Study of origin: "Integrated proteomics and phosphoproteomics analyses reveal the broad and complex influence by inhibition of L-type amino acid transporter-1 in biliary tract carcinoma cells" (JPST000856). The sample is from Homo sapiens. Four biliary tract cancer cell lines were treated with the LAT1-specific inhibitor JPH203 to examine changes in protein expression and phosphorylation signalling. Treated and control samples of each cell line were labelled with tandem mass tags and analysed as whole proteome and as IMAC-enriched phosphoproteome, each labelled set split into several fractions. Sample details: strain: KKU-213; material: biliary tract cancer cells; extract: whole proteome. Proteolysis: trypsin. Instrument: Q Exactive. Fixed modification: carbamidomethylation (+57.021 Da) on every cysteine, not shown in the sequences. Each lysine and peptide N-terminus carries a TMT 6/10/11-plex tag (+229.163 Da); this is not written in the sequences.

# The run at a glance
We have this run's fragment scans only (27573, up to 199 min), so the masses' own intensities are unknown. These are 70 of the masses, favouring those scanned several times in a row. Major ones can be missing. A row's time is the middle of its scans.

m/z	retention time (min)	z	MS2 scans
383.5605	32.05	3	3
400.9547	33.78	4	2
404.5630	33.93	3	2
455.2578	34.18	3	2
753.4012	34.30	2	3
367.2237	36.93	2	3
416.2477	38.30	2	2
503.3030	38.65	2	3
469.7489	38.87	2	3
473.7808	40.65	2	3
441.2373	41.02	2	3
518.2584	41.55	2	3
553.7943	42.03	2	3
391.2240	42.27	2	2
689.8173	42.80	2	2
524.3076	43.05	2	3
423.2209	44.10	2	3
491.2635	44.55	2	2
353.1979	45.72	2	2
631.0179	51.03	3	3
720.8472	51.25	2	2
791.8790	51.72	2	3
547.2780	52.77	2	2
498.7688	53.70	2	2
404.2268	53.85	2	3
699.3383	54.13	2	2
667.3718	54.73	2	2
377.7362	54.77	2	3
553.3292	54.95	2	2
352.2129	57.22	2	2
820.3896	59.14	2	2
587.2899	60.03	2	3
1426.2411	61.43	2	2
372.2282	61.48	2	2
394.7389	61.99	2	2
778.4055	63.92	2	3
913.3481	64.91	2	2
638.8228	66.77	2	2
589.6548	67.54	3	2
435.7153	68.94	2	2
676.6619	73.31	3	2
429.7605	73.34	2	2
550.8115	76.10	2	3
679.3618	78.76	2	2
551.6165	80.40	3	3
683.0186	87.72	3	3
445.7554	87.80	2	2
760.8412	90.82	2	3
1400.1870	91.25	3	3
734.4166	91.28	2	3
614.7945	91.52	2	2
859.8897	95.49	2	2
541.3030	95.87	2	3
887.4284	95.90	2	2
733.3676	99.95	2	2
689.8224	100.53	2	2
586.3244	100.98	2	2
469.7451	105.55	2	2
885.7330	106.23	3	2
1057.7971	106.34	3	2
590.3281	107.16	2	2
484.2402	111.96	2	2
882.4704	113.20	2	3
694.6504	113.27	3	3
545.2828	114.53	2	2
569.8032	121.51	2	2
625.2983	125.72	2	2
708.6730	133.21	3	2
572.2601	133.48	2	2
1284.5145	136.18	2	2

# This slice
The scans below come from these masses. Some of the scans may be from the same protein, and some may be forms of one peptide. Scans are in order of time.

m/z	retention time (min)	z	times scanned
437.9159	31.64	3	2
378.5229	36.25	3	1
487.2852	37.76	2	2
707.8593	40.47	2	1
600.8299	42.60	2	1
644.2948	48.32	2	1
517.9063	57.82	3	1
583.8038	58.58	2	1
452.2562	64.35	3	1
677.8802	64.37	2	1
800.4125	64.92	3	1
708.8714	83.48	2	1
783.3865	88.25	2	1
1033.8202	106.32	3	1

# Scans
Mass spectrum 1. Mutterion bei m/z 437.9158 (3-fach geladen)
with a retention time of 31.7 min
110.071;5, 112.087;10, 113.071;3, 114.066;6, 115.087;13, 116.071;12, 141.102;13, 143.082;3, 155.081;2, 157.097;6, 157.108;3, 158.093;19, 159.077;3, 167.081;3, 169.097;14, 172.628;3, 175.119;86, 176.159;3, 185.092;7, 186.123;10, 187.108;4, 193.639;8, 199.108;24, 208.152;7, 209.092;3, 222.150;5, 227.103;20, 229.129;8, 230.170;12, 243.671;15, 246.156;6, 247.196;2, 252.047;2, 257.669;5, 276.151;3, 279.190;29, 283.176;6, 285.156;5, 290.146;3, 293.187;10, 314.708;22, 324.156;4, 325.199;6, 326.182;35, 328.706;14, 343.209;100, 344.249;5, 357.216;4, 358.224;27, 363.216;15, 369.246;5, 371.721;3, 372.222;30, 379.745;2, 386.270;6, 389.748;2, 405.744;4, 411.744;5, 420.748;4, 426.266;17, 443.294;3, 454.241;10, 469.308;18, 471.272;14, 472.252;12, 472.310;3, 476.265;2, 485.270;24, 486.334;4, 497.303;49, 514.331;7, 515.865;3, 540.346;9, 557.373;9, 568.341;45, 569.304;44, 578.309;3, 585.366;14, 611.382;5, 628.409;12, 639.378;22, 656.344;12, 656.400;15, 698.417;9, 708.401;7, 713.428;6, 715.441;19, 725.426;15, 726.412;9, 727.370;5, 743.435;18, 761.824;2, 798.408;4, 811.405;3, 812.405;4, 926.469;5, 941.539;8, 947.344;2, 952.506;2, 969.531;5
First choice: RGAAASPEPAR
ID confidence: 0.99
Other candidates: none
Protein: Matrix-remodeling-associated protein 7 (MXRA7, P84157)
Fragment matches: y3 at 343.209, y1 at 175.119, b3-NH3 at 497.303, b4-NH3 at 568.341, y5 at 569.304, y3-NH3 at 326.182, b6++ at 372.222, b8++ at 485.270, internal PE-CO at 199.108, b5-NH3 at 639.378, internal PE at 227.103, y1-NH3 at 158.093, a6 at 715.441, b6 at 743.435, b2-NH3 at 426.266, b5 at 656.400, b6-H2O++ at 363.216, b6-H2O at 725.426, b5++ at 328.706, b4 at 585.366, internal PA at 169.097, internal PA-CO at 141.102, internal AA-CO at 115.087, a5 at 628.409, y4 at 472.252, intact tag at 230.170, immonium R-NH3 at 112.087, y4-H2O at 454.241, b4++ at 293.187, b6-NH3 at 726.412, a4 at 557.373, a8 at 941.539, y2-NH3 at 229.129, b1++ at 193.639, internal SP at 185.092, b3 at 514.331, internal SP-CO at 157.097, b1 at 386.270, y3-H2O at 325.199, y2 at 246.156, b2++ at 222.150, b8 at 969.531, y5++ at 285.156, b3++ at 257.669, y10 at 926.469, y7 at 727.370, b7-H2O++ at 411.744, y8 at 798.408, a3 at 486.334, internal PEP at 324.156, b7++ at 420.748, y1-H2O at 157.108, internal PE-H2O at 209.092, internal AS at 159.077, internal AA at 143.082, b2 at 443.294, y5-H2O++ at 276.151, internal SP-H2O at 167.081, b8-NH3 at 952.506, b8-H2O++ at 476.265

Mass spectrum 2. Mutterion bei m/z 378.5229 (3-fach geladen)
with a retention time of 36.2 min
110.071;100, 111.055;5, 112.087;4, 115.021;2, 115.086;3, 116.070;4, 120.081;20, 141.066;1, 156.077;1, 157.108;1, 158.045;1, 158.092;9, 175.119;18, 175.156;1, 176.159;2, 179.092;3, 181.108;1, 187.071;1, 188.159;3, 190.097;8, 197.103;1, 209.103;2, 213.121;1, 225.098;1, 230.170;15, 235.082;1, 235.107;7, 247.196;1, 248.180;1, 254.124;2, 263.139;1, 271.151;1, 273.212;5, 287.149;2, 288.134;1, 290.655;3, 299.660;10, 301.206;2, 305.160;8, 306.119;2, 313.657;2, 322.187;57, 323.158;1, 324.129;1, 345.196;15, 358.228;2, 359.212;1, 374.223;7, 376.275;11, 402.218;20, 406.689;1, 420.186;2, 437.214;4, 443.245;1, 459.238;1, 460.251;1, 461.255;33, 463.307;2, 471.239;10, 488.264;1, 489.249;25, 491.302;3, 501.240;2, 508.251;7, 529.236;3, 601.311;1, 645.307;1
First choice: DGSHADFR
ID confidence: 0.99
Other candidates: none
Protein: RNA-binding protein 6 (RBM6, P78332)
Fragment matches: immonium H at 110.071, y2 at 322.187, a3 at 461.255, b3 at 489.249, immonium F at 120.081, b2 at 402.218, y1 at 175.119, intact tag at 230.170, b1 at 345.196, b3-H2O at 471.239, y1-NH3 at 158.092, y2-NH3 at 305.160, y4 at 508.251, a2 at 374.223, y3 at 437.214, immonium R-NH3 at 112.087, internal HA at 209.103, b4++ at 313.657, y3-NH3 at 420.186, internal SH-CO at 197.103, internal HAD at 324.129, y5++ at 323.158, y5 at 645.307, b6++ at 406.689, y1-H2O at 157.108, internal HA-CO at 181.108, internal SH at 225.098, internal AD at 187.071

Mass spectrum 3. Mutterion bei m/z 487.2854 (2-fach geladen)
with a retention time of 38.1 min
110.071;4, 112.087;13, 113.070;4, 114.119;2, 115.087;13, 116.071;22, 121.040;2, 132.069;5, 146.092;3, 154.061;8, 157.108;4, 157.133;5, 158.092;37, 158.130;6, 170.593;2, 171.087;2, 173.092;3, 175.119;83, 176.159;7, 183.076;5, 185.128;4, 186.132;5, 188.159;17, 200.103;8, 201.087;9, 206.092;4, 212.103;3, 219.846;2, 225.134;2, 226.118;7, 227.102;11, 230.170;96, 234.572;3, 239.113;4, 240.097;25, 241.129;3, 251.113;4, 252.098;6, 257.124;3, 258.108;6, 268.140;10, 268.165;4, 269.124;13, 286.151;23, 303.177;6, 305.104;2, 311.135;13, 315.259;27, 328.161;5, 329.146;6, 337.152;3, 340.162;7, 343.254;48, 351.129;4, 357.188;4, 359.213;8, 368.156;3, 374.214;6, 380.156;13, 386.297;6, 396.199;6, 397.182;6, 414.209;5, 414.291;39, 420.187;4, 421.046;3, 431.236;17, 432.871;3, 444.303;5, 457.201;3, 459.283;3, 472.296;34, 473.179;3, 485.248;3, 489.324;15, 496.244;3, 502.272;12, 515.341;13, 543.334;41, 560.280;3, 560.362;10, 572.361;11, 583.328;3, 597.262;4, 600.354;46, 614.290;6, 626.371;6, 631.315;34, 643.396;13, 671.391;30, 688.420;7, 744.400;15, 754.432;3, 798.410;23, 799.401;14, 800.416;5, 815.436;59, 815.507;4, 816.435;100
First choice: IAEGAQR
ID confidence: 0.65
Other candidates: AIEGAQR, 0.10; none of these, 0.25
Fragment matches, assuming the first: intact tag at 230.170, y1 at 175.119, b1 at 343.254, b4 at 600.354, b3 at 543.334, b2 at 414.291, y1-NH3 at 158.092, y6 at 631.315, b5 at 671.391, a1 at 315.259, internal AEG-H2O at 240.097, y2-NH3 at 286.151, y4 at 431.236, immonium R-NH3 at 112.087, a3 at 515.341, a5 at 643.396, a4 at 572.361, y3 at 374.214, internal AEG at 258.108, y2 at 303.177, a2 at 386.297, y6-NH3 at 614.290, internal AEGA at 329.146, y4-NH3 at 414.209, y1-H2O at 157.108, y3-NH3 at 357.188, internal GAQ at 257.124, y5 at 560.280

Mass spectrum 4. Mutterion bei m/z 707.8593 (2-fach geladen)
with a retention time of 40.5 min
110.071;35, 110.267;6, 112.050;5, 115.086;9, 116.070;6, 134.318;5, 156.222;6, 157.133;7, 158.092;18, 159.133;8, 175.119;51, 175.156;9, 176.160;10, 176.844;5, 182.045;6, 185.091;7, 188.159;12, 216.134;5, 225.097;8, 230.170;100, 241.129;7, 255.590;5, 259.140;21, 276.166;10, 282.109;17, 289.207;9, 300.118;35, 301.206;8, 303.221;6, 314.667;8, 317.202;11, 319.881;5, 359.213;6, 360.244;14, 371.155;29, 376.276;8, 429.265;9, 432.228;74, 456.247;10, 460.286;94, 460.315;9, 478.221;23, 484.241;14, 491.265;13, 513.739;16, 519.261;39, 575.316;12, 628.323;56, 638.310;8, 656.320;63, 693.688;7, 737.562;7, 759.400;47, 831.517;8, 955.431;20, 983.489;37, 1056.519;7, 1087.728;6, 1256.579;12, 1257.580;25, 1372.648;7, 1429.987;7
First choice: SDSHPSDALTR
ID confidence: 0.99
Other candidates: none
Protein: Very long-chain specific acyl-CoA dehydrogenase, mitochondrial (ACADVL, P49748)
Fragment matches: intact tag at 230.170, y4 at 460.286, b2 at 432.228, b4 at 656.320, a4 at 628.323, y1 at 175.119, y7 at 759.400, b3 at 519.261, y9 at 983.489, internal PSD at 300.118, immonium H at 110.071, internal PSDA at 371.155, b7++ at 478.221, y2-NH3 at 259.140, b7 at 955.431, y1-NH3 at 158.092, internal PSD-H2O at 282.109, b8++ at 513.739, internal PSDAL at 484.241, a3 at 491.265, y5 at 575.316, b1 at 317.202, y2 at 276.166, a1 at 289.207, internal SH at 225.097, b4-H2O at 638.310, internal PS at 185.091

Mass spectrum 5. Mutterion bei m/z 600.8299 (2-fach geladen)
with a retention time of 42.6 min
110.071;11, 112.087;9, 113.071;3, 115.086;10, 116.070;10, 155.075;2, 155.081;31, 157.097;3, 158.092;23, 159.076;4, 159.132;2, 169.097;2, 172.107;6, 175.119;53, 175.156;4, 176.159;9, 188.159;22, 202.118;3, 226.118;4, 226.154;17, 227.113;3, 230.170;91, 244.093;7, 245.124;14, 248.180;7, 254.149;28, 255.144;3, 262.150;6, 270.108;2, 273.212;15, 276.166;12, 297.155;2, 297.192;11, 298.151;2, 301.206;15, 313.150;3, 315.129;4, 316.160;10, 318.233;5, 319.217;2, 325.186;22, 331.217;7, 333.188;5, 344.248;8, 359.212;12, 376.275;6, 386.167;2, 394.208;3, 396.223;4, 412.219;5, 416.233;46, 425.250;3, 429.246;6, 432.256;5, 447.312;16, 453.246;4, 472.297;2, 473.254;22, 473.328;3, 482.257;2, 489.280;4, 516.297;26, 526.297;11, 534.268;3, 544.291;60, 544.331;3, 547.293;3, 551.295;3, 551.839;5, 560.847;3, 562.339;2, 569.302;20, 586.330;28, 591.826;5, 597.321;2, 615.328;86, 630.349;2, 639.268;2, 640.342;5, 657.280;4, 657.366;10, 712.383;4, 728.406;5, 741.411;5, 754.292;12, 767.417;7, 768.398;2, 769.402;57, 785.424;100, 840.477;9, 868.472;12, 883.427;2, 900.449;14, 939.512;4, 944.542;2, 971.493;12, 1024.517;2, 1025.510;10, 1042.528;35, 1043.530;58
First choice: ADGAAPGVASR
ID confidence: 0.99
Other candidates: none
Protein: EH domain-binding protein 1-like protein 1 (EHBP1L1, Q8N3D4)
Fragment matches: y9 at 785.424, intact tag at 230.170, b5 at 615.328, b4 at 544.291, b7 at 769.402, y1 at 175.119, b2 at 416.233, internal PG at 155.081, y6 at 586.330, internal PGV at 254.149, a4 at 516.297, y1-NH3 at 158.092, internal APGV at 325.186, b3 at 473.254, y6-NH3 at 569.302, b1 at 301.206, a1 at 273.212, y2-NH3 at 245.124, y10 at 900.449, b8 at 868.472, y7 at 657.366, y3-NH3 at 316.160, immonium R-NH3 at 112.087, a8 at 840.477, y9-H2O at 767.417, internal DGA at 244.093, y2 at 262.150, y3 at 333.188, y4 at 432.256, y7-NH3 at 640.342, p-H2O++ at 591.826, y8 at 728.406, internal PGVAS at 412.219, a7 at 741.411, y5 at 489.280, internal AS at 159.076, internal DGAA at 315.129, b6 at 712.383, b9 at 939.512, internal APG at 226.118, internal GV at 157.097, b5-H2O at 597.321, internal AP at 169.097, internal GAAP at 297.155, y9-NH3 at 768.398, y10-NH3 at 883.427

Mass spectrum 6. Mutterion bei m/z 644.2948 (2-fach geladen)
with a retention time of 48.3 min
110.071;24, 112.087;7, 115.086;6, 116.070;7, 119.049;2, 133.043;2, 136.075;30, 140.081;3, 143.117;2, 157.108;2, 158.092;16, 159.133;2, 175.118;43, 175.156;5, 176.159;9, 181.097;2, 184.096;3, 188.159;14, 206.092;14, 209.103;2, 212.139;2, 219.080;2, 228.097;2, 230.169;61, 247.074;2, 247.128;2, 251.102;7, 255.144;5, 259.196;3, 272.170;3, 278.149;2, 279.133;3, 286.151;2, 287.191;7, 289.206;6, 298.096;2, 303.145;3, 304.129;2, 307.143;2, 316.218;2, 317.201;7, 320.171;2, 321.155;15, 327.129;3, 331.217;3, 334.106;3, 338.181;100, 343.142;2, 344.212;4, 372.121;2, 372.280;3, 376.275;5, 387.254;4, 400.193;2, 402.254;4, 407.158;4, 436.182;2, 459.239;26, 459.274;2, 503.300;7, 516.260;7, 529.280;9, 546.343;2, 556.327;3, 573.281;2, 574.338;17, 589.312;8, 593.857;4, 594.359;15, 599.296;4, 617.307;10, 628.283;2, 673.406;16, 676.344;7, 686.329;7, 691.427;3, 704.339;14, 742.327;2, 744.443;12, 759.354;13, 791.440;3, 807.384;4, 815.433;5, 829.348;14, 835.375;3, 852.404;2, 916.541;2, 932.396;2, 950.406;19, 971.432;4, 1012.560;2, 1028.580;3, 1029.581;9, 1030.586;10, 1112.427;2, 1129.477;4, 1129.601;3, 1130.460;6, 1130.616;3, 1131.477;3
First choice: GGDGTSMDYR
ID confidence: 0.99
Other candidates: none
Protein: RNA-binding protein 6 (RBM6, P78332)
Fragment matches: y2 at 338.181, intact tag at 230.169, y1 at 175.118, immonium Y at 136.075, b3 at 459.239, b8 at 950.406, y1-NH3 at 158.092, y2-NH3 at 321.155, b6 at 704.339, y7 at 829.348, b5 at 617.307, a5 at 589.312, b4 at 516.260, a6 at 676.344, b6-H2O at 686.329, immonium R-NH3 at 112.087, b1 at 287.191, b2 at 344.212, a7 at 807.384, b5-H2O at 599.296, internal SMD at 334.106, a1 at 259.196, b7 at 835.375, y3-NH3 at 436.182, y1-H2O at 157.108, a2 at 316.218, internal MD at 247.074, y2-H2O at 320.171, internal SM at 219.080, b8-H2O at 932.396

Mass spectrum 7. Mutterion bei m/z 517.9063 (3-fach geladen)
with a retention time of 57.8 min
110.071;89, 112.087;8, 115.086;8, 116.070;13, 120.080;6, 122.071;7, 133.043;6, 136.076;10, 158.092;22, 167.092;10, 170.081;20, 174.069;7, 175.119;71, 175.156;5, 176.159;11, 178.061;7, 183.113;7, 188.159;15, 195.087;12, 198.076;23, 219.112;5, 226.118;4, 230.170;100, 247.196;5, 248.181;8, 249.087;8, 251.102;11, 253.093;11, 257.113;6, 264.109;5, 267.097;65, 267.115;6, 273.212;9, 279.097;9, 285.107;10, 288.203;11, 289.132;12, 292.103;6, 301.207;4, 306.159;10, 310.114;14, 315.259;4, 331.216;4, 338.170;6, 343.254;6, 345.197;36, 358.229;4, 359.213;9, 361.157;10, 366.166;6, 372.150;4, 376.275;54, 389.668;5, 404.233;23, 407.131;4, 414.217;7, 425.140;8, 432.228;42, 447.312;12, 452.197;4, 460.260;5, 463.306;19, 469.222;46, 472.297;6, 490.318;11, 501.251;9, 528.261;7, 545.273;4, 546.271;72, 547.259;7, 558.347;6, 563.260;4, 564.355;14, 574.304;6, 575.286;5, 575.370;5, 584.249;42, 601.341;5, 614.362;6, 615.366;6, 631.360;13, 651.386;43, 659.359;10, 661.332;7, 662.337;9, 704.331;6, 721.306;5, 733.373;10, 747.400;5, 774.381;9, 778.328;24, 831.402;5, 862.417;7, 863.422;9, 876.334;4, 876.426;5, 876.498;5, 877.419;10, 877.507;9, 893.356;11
First choice: DSNIN[Deamidated]GHDYMR
ID confidence: 0.99
Other candidates: none
Protein: Kinase D-interacting substrate of 220 kDa (KIDINS220, Q9ULH0)
Fragment matches: intact tag at 230.170, immonium H at 110.071, b3 at 546.271, y1 at 175.119, y3 at 469.222, b2 at 432.228, y4 at 584.249, b1 at 345.197, y6 at 778.328, a2 at 404.233, y1-NH3 at 158.092, internal N[Deamidated]GH at 310.114, a4 at 631.360, internal GH at 195.087, y2-NH3 at 289.132, internal DY-CO at 251.102, internal HD at 253.093, y7 at 893.356, b4 at 659.359, immonium Y at 136.076, internal GH-CO at 167.092, y5++ at 361.157, y2 at 306.159, internal DY at 279.097, b5 at 774.381, internal N[Deamidated]GHD at 425.140, immonium R-NH3 at 112.087, b2-H2O at 414.217, b3-H2O at 528.261, b6 at 831.402, y5 at 721.306, y6++ at 389.668, y7-NH3 at 876.334, y3-NH3 at 452.197

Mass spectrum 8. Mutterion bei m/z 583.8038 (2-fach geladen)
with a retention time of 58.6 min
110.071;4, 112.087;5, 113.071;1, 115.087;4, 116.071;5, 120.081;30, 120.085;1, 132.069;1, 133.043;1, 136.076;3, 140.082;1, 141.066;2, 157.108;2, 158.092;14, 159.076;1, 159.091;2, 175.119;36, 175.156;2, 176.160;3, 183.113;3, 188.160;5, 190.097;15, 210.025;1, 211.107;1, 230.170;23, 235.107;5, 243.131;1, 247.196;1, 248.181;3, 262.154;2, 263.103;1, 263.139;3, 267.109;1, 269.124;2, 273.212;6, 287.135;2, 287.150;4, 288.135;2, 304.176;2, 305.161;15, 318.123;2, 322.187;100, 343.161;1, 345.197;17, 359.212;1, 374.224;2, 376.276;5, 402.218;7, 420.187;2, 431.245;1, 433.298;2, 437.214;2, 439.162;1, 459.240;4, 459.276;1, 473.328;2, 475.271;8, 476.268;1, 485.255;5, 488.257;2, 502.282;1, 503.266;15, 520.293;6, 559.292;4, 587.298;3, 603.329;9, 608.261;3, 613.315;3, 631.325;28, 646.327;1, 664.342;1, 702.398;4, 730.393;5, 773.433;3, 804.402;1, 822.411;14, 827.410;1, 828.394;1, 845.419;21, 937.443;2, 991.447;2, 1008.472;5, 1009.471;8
First choice: DGTQVDFR
ID confidence: 0.99
Other candidates: none
Protein: RNA-binding protein 6 (RBM6, P78332)
Fragment matches: y2 at 322.187, y1 at 175.119, immonium F at 120.081, b4 at 631.325, intact tag at 230.170, b6 at 845.419, b1 at 345.197, y2-NH3 at 305.161, b3 at 503.266, y7 at 822.411, y1-NH3 at 158.092, a4 at 603.329, a3 at 475.271, b2 at 402.218, internal DF-CO at 235.107, b5 at 730.393, immonium R-NH3 at 112.087, b3-H2O at 485.255, a5 at 702.398, b4-H2O at 613.315, internal GT-H2O at 141.066, y3-NH3 at 420.187, y1-H2O at 157.108, internal GTQ-H2O at 269.124, a2 at 374.224, y2-H2O at 304.176, y3 at 437.214, internal GTQ at 287.135, b6-NH3 at 828.394, internal DF at 263.103, y7-H2O at 804.402, b6-H2O at 827.410, y5-H2O at 646.327, internal QVD at 343.161, internal GT at 159.076, y5 at 664.342

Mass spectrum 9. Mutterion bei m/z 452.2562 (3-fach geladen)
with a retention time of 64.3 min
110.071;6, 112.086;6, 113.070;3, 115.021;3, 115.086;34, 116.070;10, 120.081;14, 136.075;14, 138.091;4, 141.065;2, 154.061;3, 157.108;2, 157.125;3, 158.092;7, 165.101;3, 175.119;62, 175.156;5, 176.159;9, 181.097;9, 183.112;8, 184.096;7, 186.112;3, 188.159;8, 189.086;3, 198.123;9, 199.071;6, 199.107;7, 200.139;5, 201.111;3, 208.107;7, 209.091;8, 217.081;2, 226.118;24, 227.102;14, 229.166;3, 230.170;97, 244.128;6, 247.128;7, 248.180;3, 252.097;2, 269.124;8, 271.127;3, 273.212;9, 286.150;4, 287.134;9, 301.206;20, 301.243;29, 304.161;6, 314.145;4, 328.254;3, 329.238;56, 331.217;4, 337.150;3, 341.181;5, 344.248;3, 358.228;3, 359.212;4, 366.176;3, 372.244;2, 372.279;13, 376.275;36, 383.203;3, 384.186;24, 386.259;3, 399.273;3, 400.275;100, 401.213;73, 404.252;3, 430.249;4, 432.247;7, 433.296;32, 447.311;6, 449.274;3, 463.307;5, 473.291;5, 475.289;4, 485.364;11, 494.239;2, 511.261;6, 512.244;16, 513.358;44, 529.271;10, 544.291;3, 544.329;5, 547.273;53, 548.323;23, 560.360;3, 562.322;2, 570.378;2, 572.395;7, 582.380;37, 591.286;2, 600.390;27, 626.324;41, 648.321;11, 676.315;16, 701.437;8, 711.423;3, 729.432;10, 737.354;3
First choice: VALSEPQPER
ID confidence: 0.99
Other candidates: none
Protein: Serrate RNA effector molecule homolog (SRRT, Q9BXP5)
Fragment matches: b2 at 400.275, intact tag at 230.170, y3 at 401.213, y1 at 175.119, b1 at 329.238, b3 at 513.358, y5 at 626.324, b4-H2O at 582.380, a1 at 301.243, b4 at 600.390, y3-NH3 at 384.186, internal PQ at 226.118, y4-NH3 at 512.244, internal EP at 227.102, a2 at 372.279, a3 at 485.364, b5 at 729.432, y4 at 529.271, y2-NH3 at 287.134, internal PQ-CO at 198.123, a5 at 701.437, internal EP-H2O at 209.091, y1-NH3 at 158.092, internal EP-CO at 199.107, a4 at 572.395, y4-H2O at 511.261, internal SE-H2O at 199.071, y2 at 304.161, immonium R-NH3 at 112.086, y2-H2O at 286.150, b5-H2O at 711.423, internal SE-CO at 189.086, y3++ at 201.111, y6-H2O at 737.354, y3-H2O at 383.203, internal SE at 217.081, y1-H2O at 157.108

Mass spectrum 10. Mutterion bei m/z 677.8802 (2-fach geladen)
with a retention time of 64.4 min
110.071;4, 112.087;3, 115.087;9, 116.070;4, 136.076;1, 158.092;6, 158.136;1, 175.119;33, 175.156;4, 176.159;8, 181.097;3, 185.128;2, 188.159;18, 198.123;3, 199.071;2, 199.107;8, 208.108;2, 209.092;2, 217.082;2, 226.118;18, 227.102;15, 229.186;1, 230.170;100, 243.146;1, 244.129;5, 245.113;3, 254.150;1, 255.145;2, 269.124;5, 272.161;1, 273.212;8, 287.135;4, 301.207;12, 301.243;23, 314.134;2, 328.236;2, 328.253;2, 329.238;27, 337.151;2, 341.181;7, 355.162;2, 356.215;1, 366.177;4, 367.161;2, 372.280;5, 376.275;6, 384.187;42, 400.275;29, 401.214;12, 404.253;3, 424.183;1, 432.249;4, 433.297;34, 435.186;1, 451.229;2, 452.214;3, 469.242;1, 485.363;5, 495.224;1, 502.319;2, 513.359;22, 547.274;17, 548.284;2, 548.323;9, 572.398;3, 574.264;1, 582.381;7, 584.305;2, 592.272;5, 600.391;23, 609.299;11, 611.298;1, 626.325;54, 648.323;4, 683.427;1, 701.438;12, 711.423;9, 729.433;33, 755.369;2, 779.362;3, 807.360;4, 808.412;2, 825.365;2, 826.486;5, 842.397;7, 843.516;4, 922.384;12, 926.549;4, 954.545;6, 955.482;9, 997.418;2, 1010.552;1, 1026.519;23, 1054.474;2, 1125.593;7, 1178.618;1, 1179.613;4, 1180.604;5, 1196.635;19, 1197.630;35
Same neutral mass as scan 9, at another charge and at about the same time. Shared peaks include that scan's b1, b2, b3, b4, b5, y1, y3 and y5.
First choice: VALSEPQPER
ID confidence: 0.99
Other candidates: none
Protein: Serrate RNA effector molecule homolog (SRRT, Q9BXP5)
Fragment matches: intact tag at 230.170, y5 at 626.325, y3-NH3 at 384.187, b5 at 729.433, y1 at 175.119, b2 at 400.275, b1 at 329.238, y9 at 1026.519, b4 at 600.391, a1 at 301.243, b3 at 513.359, internal PQ at 226.118, internal EP at 227.102, y3 at 401.214, a5 at 701.438, y5-NH3 at 609.299, y8 at 955.482, b5-H2O at 711.423, internal EP-CO at 199.107, y7 at 842.397, b4-H2O at 582.381, y1-NH3 at 158.092, b7 at 954.545, b6 at 826.486, a2 at 372.280, a3 at 485.363, a7 at 926.549, y2-NH3 at 287.135, immonium R-NH3 at 112.087, internal PQ-CO at 198.123, internal EPQP at 452.214, a4 at 572.398, internal EPQ-H2O at 337.151, internal EP-H2O at 209.092, internal AL at 185.128, internal SE-H2O at 199.071, internal SEP at 314.134, y7-NH3 at 825.365, y6 at 755.369, internal EPQ at 355.162, internal SE at 217.082, internal ALS at 272.161, y8-H2O++ at 469.242, internal ALS-H2O at 254.150

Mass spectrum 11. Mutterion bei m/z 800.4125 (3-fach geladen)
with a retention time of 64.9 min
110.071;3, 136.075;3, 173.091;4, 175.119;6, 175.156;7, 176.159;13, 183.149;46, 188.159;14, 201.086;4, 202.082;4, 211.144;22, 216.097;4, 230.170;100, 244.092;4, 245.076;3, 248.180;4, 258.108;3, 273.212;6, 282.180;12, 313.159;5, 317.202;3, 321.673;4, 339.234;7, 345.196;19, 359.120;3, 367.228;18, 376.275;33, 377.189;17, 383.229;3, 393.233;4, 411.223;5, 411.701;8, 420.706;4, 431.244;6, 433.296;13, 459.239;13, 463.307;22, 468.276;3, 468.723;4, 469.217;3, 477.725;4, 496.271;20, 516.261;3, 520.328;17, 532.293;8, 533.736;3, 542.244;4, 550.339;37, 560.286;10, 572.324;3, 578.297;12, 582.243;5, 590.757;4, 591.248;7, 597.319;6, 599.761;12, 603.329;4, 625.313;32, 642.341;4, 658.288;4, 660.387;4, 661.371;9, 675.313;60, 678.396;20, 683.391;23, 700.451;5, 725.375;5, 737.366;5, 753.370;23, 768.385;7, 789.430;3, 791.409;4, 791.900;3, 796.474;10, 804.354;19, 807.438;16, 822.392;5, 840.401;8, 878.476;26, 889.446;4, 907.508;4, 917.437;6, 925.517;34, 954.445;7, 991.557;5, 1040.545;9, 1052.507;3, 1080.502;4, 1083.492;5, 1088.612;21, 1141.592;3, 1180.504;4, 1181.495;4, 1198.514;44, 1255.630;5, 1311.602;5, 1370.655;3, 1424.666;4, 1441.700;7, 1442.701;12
First choice: HEEQSNEDIPIAEQSSK
ID confidence: 0.90
Other candidates: none
Protein: TP53-binding protein 1 (TP53BP1, Q12888)
Fragment matches: intact tag at 230.170, internal IP-CO at 183.149, b8 at 1198.514, y3 at 550.339, y1 at 376.275, b3 at 625.313, y6 at 878.476, b4 at 753.370, internal IP at 211.144, y2 at 463.307, y8 at 1088.612, b2 at 496.271, y4 at 678.396, b1 at 367.228, b4++ at 377.189, y5 at 807.438, b8++ at 599.761, internal PIA at 282.180, y4-NH3 at 661.371, b5 at 840.401, b5-H2O++ at 411.701, b8-NH3++ at 591.248, a1 at 339.234, b6 at 954.445, a3 at 597.319, b7 at 1083.492, b9 at 1311.602, a4 at 725.375, y7 at 991.557, b5-H2O at 822.392, internal PIAE at 411.223, b3++ at 313.159, b7++ at 542.244, b6++ at 477.725, b8-NH3 at 1181.495, internal NE at 244.092, y4-H2O at 660.387, b6-H2O++ at 468.723, b8-H2O++ at 590.757, b5++ at 420.706, internal SN at 202.082, internal AE-CO at 173.091, b8-H2O at 1180.504, internal QS at 216.097, internal AE at 201.086, y5-H2O at 789.430, internal ED at 245.076, immonium H at 110.071, internal EQ at 258.108, a2 at 468.276, b6-NH3++ at 469.217, b7-NH3++ at 533.736, internal NED at 359.120

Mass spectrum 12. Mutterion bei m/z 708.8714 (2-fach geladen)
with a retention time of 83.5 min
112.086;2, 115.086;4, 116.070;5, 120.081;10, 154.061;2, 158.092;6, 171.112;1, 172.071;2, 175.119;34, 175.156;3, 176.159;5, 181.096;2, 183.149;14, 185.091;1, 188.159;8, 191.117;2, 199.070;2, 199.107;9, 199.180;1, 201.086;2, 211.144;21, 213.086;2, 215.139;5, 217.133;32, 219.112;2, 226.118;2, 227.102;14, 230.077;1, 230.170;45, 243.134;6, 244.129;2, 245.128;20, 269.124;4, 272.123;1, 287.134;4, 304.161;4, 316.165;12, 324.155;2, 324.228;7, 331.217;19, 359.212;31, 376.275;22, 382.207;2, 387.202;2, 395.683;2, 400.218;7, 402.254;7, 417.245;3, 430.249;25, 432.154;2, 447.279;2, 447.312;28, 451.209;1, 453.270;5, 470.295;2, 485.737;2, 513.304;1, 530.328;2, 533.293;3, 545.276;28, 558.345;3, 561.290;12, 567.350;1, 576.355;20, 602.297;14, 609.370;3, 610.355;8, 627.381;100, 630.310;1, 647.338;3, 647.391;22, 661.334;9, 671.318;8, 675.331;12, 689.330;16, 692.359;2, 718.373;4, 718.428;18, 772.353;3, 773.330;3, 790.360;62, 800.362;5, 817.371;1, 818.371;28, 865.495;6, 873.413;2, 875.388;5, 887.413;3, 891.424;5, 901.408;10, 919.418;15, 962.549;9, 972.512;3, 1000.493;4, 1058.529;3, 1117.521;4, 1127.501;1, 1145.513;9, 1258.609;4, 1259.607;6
First choice: EAMNDPLLER
ID confidence: 0.99
Other candidates: none
Protein: ATP-dependent RNA helicase DHX15 (DHX15, O43143)
Fragment matches: y5 at 627.381, b5 at 790.360, intact tag at 230.170, y1 at 175.119, b1 at 359.212, b2 at 430.249, a1 at 331.217, b3 at 561.290, b4 at 675.331, y5-NH3 at 610.355, y3-NH3 at 400.218, a2 at 402.254, internal PLL at 324.228, y1-NH3 at 158.092, internal PLLE at 453.270, y2-NH3 at 287.134, y2 at 304.161, b7 at 1000.493, b6 at 887.413, y9 at 1058.529, b5-NH3 at 773.330, b5-H2O at 772.353, a3 at 533.293, y5-H2O at 609.370, a4 at 647.338, y3 at 417.245, immonium R-NH3 at 112.086, y8-NH3++ at 485.737, y4 at 530.328, internal AMND at 432.154, y4-NH3 at 513.304

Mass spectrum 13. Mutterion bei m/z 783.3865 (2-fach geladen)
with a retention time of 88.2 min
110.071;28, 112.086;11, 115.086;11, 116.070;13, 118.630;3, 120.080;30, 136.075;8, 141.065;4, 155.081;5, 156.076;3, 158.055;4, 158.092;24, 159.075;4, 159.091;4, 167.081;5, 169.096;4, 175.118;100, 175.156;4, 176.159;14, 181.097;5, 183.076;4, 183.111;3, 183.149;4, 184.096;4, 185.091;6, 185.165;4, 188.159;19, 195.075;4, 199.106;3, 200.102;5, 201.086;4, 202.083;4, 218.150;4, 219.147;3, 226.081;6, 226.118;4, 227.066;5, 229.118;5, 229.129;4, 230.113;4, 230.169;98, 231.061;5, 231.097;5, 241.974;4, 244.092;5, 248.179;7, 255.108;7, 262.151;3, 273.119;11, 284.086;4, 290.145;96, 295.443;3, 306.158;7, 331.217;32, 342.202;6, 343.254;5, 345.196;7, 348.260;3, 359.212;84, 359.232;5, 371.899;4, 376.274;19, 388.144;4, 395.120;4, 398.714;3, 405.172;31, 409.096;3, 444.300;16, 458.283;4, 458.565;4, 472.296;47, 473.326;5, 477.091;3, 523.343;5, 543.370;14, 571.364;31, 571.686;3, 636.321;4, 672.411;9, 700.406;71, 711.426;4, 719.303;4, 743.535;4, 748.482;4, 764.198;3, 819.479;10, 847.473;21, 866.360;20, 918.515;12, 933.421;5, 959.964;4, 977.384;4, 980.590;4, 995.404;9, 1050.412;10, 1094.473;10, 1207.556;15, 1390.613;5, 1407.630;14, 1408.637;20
First choice: ELVEFAQDDDR
ID confidence: 0.99
Other candidates: none
Protein: Clathrin interactor 1 (CLINT1, Q14677)
Fragment matches: y1 at 175.118, intact tag at 230.169, y2 at 290.145, b1 at 359.212, b4 at 700.406, b2 at 472.296, a1 at 331.217, b3 at 571.364, y3 at 405.172, immonium F at 120.080, y1-NH3 at 158.092, b5 at 847.473, y7 at 866.360, a2 at 444.300, y10 at 1207.556, a3 at 543.370, b6 at 918.515, immonium R-NH3 at 112.086, y2-NH3 at 273.119, y9 at 1094.473, a5 at 819.479, a4 at 672.411, y8 at 995.404, internal LVE at 342.202, internal VE at 229.118, internal AQ at 200.102, internal QD at 244.092, internal DD at 231.061, y3-NH3 at 388.144, y8-H2O at 977.384

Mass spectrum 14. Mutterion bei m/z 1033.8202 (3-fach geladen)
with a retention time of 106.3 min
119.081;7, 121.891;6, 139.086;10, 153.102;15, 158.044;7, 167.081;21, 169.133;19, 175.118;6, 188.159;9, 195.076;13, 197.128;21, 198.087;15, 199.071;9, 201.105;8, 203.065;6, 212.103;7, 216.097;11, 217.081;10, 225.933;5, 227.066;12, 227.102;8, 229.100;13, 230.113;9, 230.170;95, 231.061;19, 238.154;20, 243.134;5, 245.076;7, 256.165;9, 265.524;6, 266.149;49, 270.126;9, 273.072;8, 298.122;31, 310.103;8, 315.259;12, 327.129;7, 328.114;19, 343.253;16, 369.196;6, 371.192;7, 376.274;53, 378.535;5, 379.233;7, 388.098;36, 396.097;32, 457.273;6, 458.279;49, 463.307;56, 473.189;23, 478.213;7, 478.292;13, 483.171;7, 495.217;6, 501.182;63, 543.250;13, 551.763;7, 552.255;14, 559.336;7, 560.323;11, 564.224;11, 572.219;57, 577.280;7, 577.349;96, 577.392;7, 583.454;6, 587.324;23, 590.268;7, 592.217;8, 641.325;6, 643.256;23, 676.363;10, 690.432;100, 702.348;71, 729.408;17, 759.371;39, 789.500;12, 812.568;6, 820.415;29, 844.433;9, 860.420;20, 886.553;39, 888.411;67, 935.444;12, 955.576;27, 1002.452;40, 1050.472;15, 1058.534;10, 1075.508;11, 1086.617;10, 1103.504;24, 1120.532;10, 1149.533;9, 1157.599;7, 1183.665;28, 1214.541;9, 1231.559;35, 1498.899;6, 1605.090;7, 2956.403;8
First choice: IDEDGENTQIEDTEPMS[Phospho]PVLNSK
ID confidence: 0.99
Other candidates: none
Protein: TP53-binding protein 1 (TP53BP1, Q12888)
Fragment matches: y4 at 690.432, y3 at 577.349, intact tag at 230.170, b4 at 702.348, b6 at 888.411, y2 at 463.307, y1 at 376.274, b2 at 458.279, b7 at 1002.452, y6 at 886.553, b5 at 759.371, b9 at 1231.559, internal PMS[Phospho] at 396.097, y9-H3PO4 at 1183.665, y7-H3PO4 at 955.576, b8 at 1103.504, b3 at 587.324, internal PV at 197.128, a6 at 860.420, internal PV-CO at 169.133, b1 at 343.253, internal NT-H2O at 198.087, y7-H3PO4++ at 478.292, internal PM at 229.100, internal DE-H2O at 227.066, y5 at 789.500, a1 at 315.259, a8 at 1075.508, y3-NH3 at 560.323, internal NT at 216.097, y8-H3PO4 at 1086.617, internal DT at 217.081, internal DT-H2O at 199.071, internal TQ at 230.113, b9-NH3 at 1214.541, internal PM-CO at 201.105, internal PMS[Phospho]PV at 592.217, internal EP at 227.102, y3-H2O at 559.336, internal QIE at 371.192, internal TQ-H2O at 212.103, internal DE at 245.076, y9++ at 641.325, internal IE at 243.134

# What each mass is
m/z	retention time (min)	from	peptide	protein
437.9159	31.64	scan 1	RGAAASPEPAR	MXRA7
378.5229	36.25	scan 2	DGSHADFR	RBM6
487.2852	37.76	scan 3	IAEGAQR (uncertain)	-
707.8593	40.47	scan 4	SDSHPSDALTR	ACADVL
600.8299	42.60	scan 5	ADGAAPGVASR	EHBP1L1
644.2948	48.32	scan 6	GGDGTSMDYR	RBM6
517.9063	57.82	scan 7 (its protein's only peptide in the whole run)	DSNIN[Deamidated]GHDYMR	KIDINS220 (rests on one peptide)
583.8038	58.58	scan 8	DGTQVDFR	RBM6
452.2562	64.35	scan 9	VALSEPQPER	SRRT
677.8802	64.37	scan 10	VALSEPQPER	SRRT
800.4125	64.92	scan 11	HEEQSNEDIPIAEQSSK	TP53BP1
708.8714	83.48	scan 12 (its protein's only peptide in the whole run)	EAMNDPLLER	DHX15 (rests on one peptide)
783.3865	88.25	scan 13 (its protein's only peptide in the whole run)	ELVEFAQDDDR	CLINT1 (rests on one peptide)
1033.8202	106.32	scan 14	IDEDGENTQIEDTEPMS[Phospho]PVLNSK	TP53BP1

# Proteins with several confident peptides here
- Scans 2, 6 and 8: 3 peptides of RNA-binding protein 6 (RBM6, P78332). These scans cover residues 137-146, 189-196 and 229-236 of its 1123 residues.
- Scans 11 and 14: 2 peptides of TP53-binding protein 1 (TP53BP1, Q12888). These scans cover residues 218-234 and 536-558 of its 1972 residues.